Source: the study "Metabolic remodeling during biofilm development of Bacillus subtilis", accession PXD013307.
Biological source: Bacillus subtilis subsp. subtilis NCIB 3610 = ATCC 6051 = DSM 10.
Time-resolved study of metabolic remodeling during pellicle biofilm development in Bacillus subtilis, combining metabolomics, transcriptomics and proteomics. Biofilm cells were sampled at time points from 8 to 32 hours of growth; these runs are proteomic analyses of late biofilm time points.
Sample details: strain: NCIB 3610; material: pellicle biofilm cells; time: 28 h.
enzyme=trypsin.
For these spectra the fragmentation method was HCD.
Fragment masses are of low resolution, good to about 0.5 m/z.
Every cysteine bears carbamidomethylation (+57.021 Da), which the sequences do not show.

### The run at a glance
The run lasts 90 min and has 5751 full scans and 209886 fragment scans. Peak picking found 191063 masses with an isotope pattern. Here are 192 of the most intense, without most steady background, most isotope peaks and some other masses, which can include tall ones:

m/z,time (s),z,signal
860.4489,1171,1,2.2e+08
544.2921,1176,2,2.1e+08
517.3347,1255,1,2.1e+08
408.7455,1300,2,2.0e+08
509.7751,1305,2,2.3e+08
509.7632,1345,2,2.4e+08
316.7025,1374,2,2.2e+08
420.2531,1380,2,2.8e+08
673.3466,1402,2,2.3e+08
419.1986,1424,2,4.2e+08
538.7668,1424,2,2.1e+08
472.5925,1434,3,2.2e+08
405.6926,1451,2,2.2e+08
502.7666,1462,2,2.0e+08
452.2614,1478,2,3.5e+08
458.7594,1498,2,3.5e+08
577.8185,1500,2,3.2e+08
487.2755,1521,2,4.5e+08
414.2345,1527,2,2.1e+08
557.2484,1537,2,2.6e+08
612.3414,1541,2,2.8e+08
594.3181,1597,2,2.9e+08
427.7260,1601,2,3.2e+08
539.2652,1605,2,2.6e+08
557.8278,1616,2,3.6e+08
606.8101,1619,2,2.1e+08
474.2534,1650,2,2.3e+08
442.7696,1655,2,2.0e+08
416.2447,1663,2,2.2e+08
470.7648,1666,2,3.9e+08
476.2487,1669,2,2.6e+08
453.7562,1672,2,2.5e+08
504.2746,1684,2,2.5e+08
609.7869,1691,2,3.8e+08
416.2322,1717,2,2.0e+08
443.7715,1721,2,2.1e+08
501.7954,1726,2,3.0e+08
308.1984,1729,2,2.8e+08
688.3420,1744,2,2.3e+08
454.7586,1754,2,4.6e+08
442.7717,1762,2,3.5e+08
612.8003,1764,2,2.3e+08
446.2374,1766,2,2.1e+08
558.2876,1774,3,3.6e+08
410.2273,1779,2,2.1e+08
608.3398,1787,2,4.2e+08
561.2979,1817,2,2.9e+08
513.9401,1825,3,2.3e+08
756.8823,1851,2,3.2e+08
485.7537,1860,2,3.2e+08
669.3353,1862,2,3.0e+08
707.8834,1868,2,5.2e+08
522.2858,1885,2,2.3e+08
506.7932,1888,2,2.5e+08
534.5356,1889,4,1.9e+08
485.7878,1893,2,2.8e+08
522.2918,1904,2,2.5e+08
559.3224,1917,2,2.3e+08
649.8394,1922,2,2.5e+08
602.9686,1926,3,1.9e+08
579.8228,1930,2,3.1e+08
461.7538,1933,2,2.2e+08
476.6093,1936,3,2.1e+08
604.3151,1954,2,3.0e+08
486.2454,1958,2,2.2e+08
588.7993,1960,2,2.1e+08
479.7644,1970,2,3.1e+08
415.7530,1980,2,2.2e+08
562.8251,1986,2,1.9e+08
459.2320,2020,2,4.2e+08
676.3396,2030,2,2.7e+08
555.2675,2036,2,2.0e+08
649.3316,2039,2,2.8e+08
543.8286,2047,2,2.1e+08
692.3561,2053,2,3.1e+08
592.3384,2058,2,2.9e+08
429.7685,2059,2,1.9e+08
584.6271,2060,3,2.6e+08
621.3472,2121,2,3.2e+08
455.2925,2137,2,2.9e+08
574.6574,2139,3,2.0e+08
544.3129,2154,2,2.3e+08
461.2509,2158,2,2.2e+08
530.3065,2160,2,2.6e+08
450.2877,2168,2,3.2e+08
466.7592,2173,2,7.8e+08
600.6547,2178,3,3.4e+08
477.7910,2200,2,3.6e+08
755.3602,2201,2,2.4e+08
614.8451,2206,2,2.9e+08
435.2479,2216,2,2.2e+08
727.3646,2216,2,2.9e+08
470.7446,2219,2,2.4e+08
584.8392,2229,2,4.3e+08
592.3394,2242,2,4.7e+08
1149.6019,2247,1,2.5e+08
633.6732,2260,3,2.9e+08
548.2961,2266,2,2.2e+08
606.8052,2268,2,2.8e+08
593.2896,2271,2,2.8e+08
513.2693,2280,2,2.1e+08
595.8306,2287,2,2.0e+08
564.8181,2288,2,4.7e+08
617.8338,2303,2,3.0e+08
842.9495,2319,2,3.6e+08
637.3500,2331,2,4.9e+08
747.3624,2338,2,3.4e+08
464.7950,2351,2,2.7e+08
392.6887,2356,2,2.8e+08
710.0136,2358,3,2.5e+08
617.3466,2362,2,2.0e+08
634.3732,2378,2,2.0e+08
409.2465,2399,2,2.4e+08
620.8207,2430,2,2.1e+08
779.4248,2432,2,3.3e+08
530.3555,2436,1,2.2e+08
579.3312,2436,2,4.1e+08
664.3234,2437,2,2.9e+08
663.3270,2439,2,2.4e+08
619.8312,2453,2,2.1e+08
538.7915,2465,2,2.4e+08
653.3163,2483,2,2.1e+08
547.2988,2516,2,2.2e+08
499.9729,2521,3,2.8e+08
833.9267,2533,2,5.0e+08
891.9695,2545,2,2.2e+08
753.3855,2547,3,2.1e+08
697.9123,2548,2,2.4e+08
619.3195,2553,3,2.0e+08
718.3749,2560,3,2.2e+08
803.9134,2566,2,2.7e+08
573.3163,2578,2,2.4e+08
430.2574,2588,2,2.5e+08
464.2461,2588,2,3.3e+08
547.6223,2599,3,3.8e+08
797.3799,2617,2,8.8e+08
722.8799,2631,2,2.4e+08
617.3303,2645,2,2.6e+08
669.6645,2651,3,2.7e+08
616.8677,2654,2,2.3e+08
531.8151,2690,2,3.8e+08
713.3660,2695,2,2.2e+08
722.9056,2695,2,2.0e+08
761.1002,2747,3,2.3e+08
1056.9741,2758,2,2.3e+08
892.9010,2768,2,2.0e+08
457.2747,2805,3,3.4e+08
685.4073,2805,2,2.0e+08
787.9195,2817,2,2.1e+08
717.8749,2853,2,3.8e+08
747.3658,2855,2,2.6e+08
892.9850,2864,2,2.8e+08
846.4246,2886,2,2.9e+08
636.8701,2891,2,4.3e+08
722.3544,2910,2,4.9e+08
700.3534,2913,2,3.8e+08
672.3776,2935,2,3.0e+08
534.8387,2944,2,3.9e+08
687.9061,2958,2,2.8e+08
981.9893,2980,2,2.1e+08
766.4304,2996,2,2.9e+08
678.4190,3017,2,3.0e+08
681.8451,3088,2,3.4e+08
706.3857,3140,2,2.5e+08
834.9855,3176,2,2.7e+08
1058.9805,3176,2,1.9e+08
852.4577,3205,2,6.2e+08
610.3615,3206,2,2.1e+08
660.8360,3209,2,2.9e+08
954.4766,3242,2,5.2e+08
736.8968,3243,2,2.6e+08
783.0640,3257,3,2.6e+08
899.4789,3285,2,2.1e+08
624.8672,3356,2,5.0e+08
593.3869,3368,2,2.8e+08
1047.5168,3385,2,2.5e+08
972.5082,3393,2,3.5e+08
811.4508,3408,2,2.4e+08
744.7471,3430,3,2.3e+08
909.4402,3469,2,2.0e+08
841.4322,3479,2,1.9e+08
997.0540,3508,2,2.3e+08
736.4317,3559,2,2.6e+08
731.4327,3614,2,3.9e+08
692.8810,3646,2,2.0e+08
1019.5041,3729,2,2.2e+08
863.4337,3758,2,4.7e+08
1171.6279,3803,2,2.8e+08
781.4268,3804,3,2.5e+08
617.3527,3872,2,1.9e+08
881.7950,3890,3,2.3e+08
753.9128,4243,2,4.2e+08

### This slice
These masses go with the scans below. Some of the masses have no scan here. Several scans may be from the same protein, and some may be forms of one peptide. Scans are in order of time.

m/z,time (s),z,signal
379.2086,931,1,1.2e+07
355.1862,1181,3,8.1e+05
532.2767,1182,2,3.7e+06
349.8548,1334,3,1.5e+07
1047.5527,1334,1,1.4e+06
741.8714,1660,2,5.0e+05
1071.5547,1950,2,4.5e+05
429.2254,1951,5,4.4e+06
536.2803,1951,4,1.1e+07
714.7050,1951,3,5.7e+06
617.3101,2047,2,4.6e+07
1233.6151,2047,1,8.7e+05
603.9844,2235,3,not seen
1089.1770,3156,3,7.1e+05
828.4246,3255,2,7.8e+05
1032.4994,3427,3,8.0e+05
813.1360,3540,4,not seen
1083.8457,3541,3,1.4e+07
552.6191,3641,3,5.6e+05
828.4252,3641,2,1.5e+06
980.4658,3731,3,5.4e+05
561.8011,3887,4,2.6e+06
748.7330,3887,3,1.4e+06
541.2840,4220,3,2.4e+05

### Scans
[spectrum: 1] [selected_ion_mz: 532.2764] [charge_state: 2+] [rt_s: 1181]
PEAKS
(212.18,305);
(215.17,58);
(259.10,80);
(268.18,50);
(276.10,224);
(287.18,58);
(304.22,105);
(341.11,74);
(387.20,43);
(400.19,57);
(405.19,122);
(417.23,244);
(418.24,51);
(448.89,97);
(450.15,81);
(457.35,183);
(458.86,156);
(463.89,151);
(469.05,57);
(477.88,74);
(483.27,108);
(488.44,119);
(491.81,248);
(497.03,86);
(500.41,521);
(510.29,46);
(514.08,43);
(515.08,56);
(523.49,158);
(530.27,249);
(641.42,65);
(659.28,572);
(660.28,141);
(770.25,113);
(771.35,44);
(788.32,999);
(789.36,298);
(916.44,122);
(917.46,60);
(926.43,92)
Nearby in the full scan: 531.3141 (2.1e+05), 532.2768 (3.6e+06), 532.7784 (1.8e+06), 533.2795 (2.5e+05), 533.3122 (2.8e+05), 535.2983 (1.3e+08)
Match: M(+15.99)KEEIIER
Confidence in the match: 99%
From: Peptidase T (pepT, P55179)
Ion assignments:
788.32 → y6
659.28 → y5
789.36 → y6 M+1
530.27 → y4
417.23 → y3
276.10 → b2
523.49 → parent-H2O++
458.86 → y7++
660.28 → y5 M+1
405.19 → b3
916.44 → y7
304.22 → y2
259.10 → b2-NH3
641.42 → y5-H2O
917.46 → y7 M+1
287.18 → y2-NH3
400.19 → y3-NH3
418.24 → y3 M+1
387.20 → b3-H2O

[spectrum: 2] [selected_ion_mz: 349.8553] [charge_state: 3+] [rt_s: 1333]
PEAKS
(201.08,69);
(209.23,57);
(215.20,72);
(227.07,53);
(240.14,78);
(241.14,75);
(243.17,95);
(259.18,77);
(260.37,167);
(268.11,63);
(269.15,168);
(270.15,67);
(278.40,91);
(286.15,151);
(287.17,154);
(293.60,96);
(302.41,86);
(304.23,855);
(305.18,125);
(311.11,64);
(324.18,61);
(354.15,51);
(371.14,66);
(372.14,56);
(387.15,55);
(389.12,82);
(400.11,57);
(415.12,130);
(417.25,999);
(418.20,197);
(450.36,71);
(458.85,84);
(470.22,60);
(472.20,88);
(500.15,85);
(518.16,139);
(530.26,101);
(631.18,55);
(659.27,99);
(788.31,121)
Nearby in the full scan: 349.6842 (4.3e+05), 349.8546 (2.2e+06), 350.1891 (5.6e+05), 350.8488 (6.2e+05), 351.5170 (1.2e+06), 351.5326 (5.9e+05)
Against scan 1, the neutral mass is about 15.99 Da lighter. Recurring here: that scan's y2, y3, y4, y5, y6 and y7++. Moved by the same mass: that scan's b3 to 389.12.
Match: MKEEIIER
Confidence in the match: 99%
From: Peptidase T (pepT, P55179)
Ion assignments:
417.25 → y3
304.23 → y2
418.20 → y3 M+1
287.17 → y2-NH3
286.15 → y2-H2O
518.16 → b4
788.31 → y6
530.26 → y4
659.27 → y5
500.15 → b4-H2O
458.85 → y7++
389.12 → b3
371.14 → b3-H2O
209.23 → y3++
400.11 → y3-NH3
631.18 → b5

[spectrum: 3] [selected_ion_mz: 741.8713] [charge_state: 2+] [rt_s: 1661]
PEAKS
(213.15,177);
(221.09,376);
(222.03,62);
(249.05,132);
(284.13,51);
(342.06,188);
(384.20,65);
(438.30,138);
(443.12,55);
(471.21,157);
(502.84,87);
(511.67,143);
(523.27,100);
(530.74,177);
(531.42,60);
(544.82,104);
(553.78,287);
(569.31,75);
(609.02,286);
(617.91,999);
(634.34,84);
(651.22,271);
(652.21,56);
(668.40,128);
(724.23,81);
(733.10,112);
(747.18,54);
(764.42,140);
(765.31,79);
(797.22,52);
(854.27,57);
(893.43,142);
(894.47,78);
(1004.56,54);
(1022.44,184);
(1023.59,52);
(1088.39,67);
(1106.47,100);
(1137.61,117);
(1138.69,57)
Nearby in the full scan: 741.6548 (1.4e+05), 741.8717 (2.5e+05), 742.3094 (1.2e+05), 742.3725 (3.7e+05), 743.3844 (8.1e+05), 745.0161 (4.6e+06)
Match: FTPDEEIGRGPHK
Confidence in the match: 99%
From: Peptidase T (pepT, P55179)
Ion assignments:
617.91 → y11++
221.09 → a2
651.22 → y6
1022.44 → y9
511.67 → y9++
893.43 → y8
764.42 → y7
438.30 → y4 or y8-H2O++
249.05 → b2
668.40 → y12++
1137.61 → y10
733.10 → parent-H2O++
523.27 → b9++
502.84 → y9-H2O++
634.34 → y6-NH3
765.31 → y7 M+1
894.47 → y8 M+1
569.31 → y10++
1138.69 → y10 M+1
652.21 → y6 M+1
443.12 → b4-H2O
1004.56 → y9-H2O
1023.59 → y9 M+1
284.13 → y2

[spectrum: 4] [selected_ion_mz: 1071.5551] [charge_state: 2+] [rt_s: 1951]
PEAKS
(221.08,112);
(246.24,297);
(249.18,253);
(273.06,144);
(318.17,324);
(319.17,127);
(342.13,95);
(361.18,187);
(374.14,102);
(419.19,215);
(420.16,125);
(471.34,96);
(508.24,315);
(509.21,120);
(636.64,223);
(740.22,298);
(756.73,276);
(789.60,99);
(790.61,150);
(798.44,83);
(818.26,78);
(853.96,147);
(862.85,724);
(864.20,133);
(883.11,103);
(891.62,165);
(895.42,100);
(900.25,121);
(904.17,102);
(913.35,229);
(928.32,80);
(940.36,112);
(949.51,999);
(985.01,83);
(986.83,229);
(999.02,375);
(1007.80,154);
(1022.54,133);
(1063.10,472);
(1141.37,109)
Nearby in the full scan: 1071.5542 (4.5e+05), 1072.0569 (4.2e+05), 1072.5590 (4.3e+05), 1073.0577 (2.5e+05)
Match: VAFTPDEEIGRGPHKFDVK
Confidence in the match: 90%
From: Peptidase T (pepT, P55179)
Ion assignments:
862.85 → y15++
318.17 → b3
508.24 → y4
246.24 → y2
419.19 → b4
361.18 → y3
891.62 → b16++
509.21 → y4 M+1
818.26 → b15++

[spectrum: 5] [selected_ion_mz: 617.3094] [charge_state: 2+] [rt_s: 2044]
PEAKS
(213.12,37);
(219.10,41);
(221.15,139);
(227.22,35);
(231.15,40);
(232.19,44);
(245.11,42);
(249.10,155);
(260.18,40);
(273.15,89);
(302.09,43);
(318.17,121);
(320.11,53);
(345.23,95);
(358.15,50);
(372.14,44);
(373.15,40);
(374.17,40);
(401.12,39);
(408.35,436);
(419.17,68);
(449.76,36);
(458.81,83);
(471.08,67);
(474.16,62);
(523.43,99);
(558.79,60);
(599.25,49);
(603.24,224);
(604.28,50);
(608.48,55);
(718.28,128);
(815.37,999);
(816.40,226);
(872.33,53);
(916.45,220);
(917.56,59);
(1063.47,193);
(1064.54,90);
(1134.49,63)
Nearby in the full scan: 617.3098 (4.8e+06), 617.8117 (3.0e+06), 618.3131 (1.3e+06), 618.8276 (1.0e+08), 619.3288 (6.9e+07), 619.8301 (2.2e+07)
Compared with scan 4, the neutral mass is about 908.49 Da lighter. Recurring here: that scan's b3 and b4. Shifted by that mass, divided by the ion's charge: that scan's y15++ to 408.35 (y7++ here).
Match: VAFTPDEEIGR
Confidence in the match: 99%
From: Peptidase T (pepT, P55179)
Ion assignments:
815.37 → y7
408.35 → y7++
816.40 → y7 M+1
603.24 → y5
916.45 → y8
1063.47 → y9
718.28 → y6
318.17 → b3
523.43 → y9-H2O++
345.23 → y3
1064.54 → y9 M+1
458.81 → y8++
419.17 → b4
1134.49 → y10
474.16 → y4
558.79 → y10-H2O++
917.56 → y8 M+1
608.48 → parent-H2O++
872.33 → b8-NH3
604.28 → y5 M+1
232.19 → y2
302.09 → y5++
401.12 → b4-H2O
449.76 → y8-H2O++

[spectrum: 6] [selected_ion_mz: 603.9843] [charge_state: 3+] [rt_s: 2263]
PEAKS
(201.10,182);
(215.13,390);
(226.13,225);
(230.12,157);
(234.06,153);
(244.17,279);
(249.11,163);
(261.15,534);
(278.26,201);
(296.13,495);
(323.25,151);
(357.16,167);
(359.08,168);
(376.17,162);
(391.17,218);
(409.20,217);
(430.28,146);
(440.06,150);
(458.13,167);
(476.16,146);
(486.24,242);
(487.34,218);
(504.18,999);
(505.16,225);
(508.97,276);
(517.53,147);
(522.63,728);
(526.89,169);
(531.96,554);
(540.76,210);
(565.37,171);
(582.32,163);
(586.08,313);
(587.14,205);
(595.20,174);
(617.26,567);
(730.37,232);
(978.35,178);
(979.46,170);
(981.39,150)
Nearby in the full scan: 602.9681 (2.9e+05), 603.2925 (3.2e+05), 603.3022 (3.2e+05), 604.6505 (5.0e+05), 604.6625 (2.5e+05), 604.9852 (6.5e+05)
Match: GHTLIT(-18.01)TDGTTLLGADNK
Confidence in the match: 25%
Alternative assignments: GHTLITT(-18.01)DGTTLLGADNK (prob. 20%); GHTLITTDGT(-18.01)TLLGADNK (prob. 15%); GHTLITTD(-18.01)GTTLLGADNK (prob. 10%)
Localization is not certain.
From: Peptidase T (pepT, P55179), if the peptide is right
Ion assignments (first sequence):
504.18 → y5
617.26 → y6
531.96 → b11-H2O++
261.15 → y2
296.13 → b3
486.24 → y5-H2O or y10-H2O++
730.37 → y7
505.16 → y5 M+1
391.17 → b4-H2O
409.20 → b4
540.76 → b11++
376.17 → y3
440.06 → b9++

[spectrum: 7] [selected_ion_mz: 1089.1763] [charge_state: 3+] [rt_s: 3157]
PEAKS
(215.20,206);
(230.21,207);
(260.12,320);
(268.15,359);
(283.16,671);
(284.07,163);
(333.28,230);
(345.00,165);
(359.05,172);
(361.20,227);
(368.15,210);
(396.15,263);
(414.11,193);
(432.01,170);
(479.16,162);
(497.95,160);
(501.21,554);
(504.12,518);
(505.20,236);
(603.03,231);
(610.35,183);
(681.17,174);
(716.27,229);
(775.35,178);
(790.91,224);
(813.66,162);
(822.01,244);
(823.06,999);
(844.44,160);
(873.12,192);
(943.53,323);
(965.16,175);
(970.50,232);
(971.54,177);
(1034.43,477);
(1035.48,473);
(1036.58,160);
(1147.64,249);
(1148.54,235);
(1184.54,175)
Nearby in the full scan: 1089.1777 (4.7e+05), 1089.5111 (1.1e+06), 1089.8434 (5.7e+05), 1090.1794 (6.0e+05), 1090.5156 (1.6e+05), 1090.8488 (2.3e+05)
Match: VDTQSDESVDTCPSTPGQLTLGNM(+15.99)LVDELK
Confidence in the match: 90%
From: Peptidase T (pepT, P55179)
Ion assignments:
504.12 → y4
1034.43 → y9
260.12 → y2
1147.64 → y10
505.20 → y4 M+1
603.03 → y5
716.27 → y6
215.20 → b2
873.12 → y16++
775.35 → b7
965.16 → y18++

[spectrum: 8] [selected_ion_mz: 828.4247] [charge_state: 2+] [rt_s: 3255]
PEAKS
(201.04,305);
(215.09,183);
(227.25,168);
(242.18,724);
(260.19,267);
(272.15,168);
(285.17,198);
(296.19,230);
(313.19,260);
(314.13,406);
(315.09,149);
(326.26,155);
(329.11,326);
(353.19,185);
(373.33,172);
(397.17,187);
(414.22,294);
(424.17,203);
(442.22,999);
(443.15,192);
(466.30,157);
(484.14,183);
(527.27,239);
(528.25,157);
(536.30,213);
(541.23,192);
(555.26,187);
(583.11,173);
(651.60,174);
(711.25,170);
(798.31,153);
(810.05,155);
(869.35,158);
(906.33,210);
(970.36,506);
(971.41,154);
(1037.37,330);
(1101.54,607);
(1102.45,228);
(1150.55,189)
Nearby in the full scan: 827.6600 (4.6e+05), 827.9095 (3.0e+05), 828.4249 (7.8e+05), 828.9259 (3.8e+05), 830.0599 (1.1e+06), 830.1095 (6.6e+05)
Match: AGIAEIMTAM(+15.99)DYLIK
Confidence in the match: 99%
From: Peptidase T (pepT, P55179)
Ion assignments:
442.22 → b5
242.18 → b3
1101.54 → y9
970.36 → y8
414.22 → a5
260.19 → y2
313.19 → b4
527.27 → a6
296.19 → b4-NH3
536.30 → y4
424.17 → b5-H2O
285.17 → a4
443.15 → b5 M+1
555.26 → b6
373.33 → y3
869.35 → y7
971.41 → y8 M+1
798.31 → y6

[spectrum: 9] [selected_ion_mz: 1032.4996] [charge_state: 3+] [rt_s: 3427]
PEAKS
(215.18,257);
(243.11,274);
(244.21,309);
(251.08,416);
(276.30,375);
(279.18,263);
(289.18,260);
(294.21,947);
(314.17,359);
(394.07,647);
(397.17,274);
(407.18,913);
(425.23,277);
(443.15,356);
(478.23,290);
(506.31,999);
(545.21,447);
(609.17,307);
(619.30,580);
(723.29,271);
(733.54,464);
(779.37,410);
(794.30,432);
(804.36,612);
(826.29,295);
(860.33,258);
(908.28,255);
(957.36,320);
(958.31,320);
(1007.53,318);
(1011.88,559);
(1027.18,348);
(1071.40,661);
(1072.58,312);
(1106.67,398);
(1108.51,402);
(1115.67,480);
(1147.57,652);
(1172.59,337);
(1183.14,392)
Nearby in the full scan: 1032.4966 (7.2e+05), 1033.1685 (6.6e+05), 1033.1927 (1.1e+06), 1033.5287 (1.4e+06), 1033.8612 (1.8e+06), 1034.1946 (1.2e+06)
Match: RFNASFAYTVDGGPLGELEYESFNAAAAK
Confidence in the match: 90%
From: Peptidase T (pepT, P55179)
Ion assignments:
1071.40 → y10
545.21 → y6
794.30 → b7
779.37 → y8
957.36 → b8
1072.58 → y10 M+1
723.29 → b6
289.18 → y3
908.28 → y9

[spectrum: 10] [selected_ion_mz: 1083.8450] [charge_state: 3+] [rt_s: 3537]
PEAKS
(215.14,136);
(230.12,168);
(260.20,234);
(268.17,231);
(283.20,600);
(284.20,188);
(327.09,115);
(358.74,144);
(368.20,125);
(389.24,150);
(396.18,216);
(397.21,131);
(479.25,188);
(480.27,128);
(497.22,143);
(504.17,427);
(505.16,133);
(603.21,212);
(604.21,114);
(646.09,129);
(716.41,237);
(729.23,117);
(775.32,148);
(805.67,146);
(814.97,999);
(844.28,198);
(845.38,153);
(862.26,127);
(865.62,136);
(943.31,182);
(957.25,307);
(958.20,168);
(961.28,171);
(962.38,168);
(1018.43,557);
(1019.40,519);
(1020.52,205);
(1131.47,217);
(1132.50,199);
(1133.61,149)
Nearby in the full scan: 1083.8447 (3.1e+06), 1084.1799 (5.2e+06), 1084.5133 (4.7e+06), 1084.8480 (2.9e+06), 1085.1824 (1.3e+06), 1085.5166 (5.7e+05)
Relative to scan 7, this peptide measures about 15.99 Da lighter. Shared peaks include scan 7's b2, b7, y2, y4, y5 and y6. Moved by the same mass, divided by the ion's charge: scan 7's y9 to 1018.43, y10 to 1131.47, y18++ to 957.25.
Match: VDTQSDESVDTCPSTPGQLTLGNMLVDELK
Confidence in the match: 90%
From: Peptidase T (pepT, P55179)
Ion assignments:
1018.43 → y9
504.17 → y4
957.25 → y18++
716.41 → y6
260.20 → y2
1131.47 → y10
603.21 → y5
844.28 → b8-H2O
943.31 → b9-H2O or y8-H2O
961.28 → b9 or y8
389.24 → y3
775.32 → b7
358.74 → y6++
215.14 → b2
505.16 → y4 M+1
646.09 → b6
862.26 → b8

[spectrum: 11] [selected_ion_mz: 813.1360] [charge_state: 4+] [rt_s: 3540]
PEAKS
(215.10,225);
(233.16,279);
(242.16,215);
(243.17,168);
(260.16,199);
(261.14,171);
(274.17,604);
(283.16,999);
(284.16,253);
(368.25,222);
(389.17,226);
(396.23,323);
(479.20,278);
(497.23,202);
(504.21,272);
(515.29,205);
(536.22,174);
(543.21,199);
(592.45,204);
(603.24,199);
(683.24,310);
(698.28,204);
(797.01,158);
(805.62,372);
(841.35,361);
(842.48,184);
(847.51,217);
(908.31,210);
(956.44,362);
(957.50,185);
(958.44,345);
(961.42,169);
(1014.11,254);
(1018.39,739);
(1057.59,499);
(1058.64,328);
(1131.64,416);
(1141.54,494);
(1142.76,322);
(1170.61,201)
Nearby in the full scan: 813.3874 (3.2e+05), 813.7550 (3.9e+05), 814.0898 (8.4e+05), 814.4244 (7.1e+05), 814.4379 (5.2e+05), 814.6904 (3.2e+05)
The same neutral mass as scan 10, at another charge and at about the same time. The peaks in common include that scan's b2, y2, y3, y4, y5, y9 and y10.
Match: VDTQSDESVDTCPSTPGQLTLGNMLVDELK
Confidence in the match: 90%
From: Peptidase T (pepT, P55179)
Ion assignments:
1018.39 → y9
1131.64 → y10
504.21 → y4
389.17 → y3
215.10 → b2
847.51 → y7
242.16 → y2-H2O
908.31 → y17++
603.24 → y5
260.16 → y2
961.42 → b9 or y8

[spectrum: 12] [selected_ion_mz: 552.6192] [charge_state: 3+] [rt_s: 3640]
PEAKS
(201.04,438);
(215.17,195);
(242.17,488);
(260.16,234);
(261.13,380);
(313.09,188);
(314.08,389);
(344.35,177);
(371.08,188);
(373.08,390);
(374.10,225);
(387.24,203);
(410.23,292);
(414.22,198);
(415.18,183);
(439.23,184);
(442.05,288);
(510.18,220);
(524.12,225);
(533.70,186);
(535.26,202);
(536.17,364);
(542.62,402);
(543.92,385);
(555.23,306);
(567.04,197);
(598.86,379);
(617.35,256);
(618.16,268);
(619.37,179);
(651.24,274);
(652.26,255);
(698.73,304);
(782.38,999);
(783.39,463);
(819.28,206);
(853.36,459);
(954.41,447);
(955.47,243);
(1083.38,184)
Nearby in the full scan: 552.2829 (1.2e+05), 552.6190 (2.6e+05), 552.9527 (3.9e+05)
Same neutral mass as scan 8, at another charge, but 6 min later. A modification may sit on another residue here, which would move the fragments between the two sites. Recurring here: scan 8's b4, b5, b6, y2, y3 and y4.
Match: AGIAEIM(+15.99)TAMDYLIK
Confidence in the match: 99%
From: Peptidase T (pepT, P55179)
Ion assignments:
782.38 → y6
242.17 → b3 or y2-H2O
783.39 → y6 M+1
853.36 → y7
954.41 → y8
373.08 → y3
536.17 → y4
555.23 → b6
698.73 → b13++
442.05 → b5
651.24 → y5
955.47 → y8 M+1
260.16 → y2
414.22 → a5
313.09 → b4

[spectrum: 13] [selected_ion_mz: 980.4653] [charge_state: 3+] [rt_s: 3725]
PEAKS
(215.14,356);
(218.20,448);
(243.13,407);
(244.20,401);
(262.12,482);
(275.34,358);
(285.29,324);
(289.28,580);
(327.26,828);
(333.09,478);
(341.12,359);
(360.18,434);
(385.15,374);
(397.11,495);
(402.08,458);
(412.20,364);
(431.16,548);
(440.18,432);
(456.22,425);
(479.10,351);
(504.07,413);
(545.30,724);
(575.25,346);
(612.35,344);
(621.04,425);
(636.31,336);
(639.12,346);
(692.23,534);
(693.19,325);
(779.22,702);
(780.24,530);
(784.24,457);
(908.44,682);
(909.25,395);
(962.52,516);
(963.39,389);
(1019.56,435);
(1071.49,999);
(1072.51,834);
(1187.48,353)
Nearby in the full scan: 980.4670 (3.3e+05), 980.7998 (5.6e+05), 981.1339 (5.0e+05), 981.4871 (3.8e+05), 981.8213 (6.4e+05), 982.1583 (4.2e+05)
Relative to scan 9, this peptide measures about 156.10 Da lighter. The peaks in common include scan 9's y3, y6, y9 and y10.
Match: FNASFAYTVDGGPLGELEYESFNAAAAK
Confidence in the match: 90%
From: Peptidase T (pepT, P55179)
Ion assignments:
1071.49 → y10
1072.51 → y10 M+1
545.30 → y6
908.44 → y9
289.28 → y3
431.16 → y5
692.23 → y7
262.12 → b2
333.09 → b3
218.20 → y2
1019.56 → y20++
360.18 → y4
909.25 → y9 M+1
1187.48 → y23++

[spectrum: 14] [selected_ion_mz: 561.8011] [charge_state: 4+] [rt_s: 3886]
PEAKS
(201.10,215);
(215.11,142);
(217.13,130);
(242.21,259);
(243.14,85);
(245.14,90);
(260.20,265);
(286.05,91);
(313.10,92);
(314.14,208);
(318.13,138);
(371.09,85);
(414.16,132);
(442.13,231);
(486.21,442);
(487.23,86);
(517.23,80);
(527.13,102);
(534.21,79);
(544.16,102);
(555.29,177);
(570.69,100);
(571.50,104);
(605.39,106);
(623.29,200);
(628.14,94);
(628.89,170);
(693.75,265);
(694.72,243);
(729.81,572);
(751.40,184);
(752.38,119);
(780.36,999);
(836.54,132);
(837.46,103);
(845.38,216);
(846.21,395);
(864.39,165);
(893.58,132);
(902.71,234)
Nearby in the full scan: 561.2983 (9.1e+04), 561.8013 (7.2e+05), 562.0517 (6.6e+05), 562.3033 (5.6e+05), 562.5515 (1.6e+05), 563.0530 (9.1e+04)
Against scan 12, this peptide measures about 588.34 Da heavier. The peaks in common include that scan's b4, b5, b6 and y2.
Match: AGIAEIMTAMDYLIKHPEIK
Confidence in the match: 99%
From: Peptidase T (pepT, P55179)
Ion assignments:
780.36 → y13++
729.81 → y12++
486.21 → y4
693.75 → y11++
260.20 → y2
242.21 → b3 or y2-H2O
442.13 → b5
845.38 → y14++
623.29 → y5
751.40 → y6
555.29 → b6
864.39 → y7
836.54 → y14-H2O++
414.16 → a5
313.10 → b4
487.23 → y4 M+1

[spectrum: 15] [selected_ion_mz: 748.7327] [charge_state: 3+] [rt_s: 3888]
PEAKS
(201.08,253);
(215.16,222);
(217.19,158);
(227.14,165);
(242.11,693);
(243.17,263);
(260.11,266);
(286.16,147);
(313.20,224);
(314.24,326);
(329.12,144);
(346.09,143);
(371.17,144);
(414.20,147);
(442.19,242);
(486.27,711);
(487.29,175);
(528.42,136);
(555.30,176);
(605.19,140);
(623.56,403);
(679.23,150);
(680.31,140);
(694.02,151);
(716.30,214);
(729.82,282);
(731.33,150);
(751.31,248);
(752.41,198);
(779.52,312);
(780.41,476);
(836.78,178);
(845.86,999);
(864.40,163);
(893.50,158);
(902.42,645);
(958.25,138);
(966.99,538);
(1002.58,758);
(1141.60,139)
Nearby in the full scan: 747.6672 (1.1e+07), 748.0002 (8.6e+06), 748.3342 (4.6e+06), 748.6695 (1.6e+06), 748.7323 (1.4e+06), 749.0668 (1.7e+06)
The same neutral mass as scan 14, at another charge and at about the same time. Recurring here: scan 14's y2, y4, y6, y7, y11++, y12++, y13++ and y14++.
Match: AGIAEIMTAMDYLIKHPEIK
Confidence in the match: 99%
From: Peptidase T (pepT, P55179)
Ion assignments:
845.86 → y14++
486.27 → y4
242.11 → b3
902.42 → y15++
966.99 → y16++
780.41 → y13++
729.82 → y12++
260.11 → y2
751.31 → y6
442.19 → b5
313.20 → b4
555.30 → b6
487.29 → y4 M+1
864.40 → y7
694.02 → y11++
414.20 → a5
371.17 → y3-H2O

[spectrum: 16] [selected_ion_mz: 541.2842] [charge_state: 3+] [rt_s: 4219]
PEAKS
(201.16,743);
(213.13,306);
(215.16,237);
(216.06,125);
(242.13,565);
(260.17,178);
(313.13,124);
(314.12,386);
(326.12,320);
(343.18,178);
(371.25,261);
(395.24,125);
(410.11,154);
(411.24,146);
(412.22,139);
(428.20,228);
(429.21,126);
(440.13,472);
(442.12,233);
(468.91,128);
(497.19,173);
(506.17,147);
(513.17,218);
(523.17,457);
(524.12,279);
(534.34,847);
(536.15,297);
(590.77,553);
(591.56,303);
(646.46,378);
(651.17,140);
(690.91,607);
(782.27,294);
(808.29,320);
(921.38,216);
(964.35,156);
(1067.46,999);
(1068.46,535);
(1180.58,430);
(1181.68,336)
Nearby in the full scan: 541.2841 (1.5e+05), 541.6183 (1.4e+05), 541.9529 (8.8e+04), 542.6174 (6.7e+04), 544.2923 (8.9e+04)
Against scan 8, the neutral mass is about 34.00 Da lighter. Shared peaks include that scan's b4, b5, y2 and y4. Shifted by that mass: that scan's y9 to 1067.46.
Match: AGIAEIMT(-18.01)AMDYLIK
Confidence in the match: 85%
From: Peptidase T (pepT, P55179)
Ion assignments:
1067.46 → y9
534.34 → y9++
690.91 → y12++
242.13 → b3 or y2-H2O
590.77 → y10++
1068.46 → y9 M+1
1180.58 → y10
1181.68 → y10 M+1
326.12 → y5++
536.15 → y4
782.27 → y6
442.12 → b5
260.17 → y2
651.17 → y5
468.91 → y8++
313.13 → b4

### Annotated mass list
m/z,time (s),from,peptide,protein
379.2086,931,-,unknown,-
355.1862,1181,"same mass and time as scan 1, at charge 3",M(+15.99)KEEIIER,pepT
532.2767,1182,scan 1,M(+15.99)KEEIIER,pepT
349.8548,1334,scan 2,MKEEIIER,pepT
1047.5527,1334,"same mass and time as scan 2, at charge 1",MKEEIIER,pepT
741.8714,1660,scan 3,FTPDEEIGRGPHK,pepT
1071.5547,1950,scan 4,VAFTPDEEIGRGPHKFDVK,pepT
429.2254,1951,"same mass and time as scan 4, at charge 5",VAFTPDEEIGRGPHKFDVK,pepT
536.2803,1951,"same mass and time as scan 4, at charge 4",VAFTPDEEIGRGPHKFDVK,pepT
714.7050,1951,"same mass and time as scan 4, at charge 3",VAFTPDEEIGRGPHKFDVK,pepT
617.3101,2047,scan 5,VAFTPDEEIGR,pepT
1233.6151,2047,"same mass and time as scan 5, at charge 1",VAFTPDEEIGR,pepT
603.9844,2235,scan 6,GHTLIT(-18.01)TDGTTLLGADNK (only a guess),"pepT, if the peptide is right"
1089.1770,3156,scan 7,VDTQSDESVDTCPSTPGQLTLGNM(+15.99)LVDELK,pepT
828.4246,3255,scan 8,AGIAEIMTAM(+15.99)DYLIK,pepT
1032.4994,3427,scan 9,RFNASFAYTVDGGPLGELEYESFNAAAAK,pepT
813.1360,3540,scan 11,VDTQSDESVDTCPSTPGQLTLGNMLVDELK,pepT
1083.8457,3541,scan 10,VDTQSDESVDTCPSTPGQLTLGNMLVDELK,pepT
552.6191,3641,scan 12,AGIAEIM(+15.99)TAMDYLIK,pepT
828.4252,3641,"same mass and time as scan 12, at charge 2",AGIAEIM(+15.99)TAMDYLIK,pepT
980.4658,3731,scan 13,FNASFAYTVDGGPLGELEYESFNAAAAK,pepT
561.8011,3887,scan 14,AGIAEIMTAMDYLIKHPEIK,pepT
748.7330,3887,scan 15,AGIAEIMTAMDYLIKHPEIK,pepT
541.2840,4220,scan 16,AGIAEIMT(-18.01)AMDYLIK,pepT

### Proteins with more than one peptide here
- Scans 1, 2, 3, 4, 5, 7, 8, 9, 10, 11, 12, 13, 14, 15 and 16: 9 peptides of Peptidase T (pepT, P55179). These scans cover residues 1-8, 15-44, 145-164 and 170-217 of its 410 residues. Scan 6 may belong here too.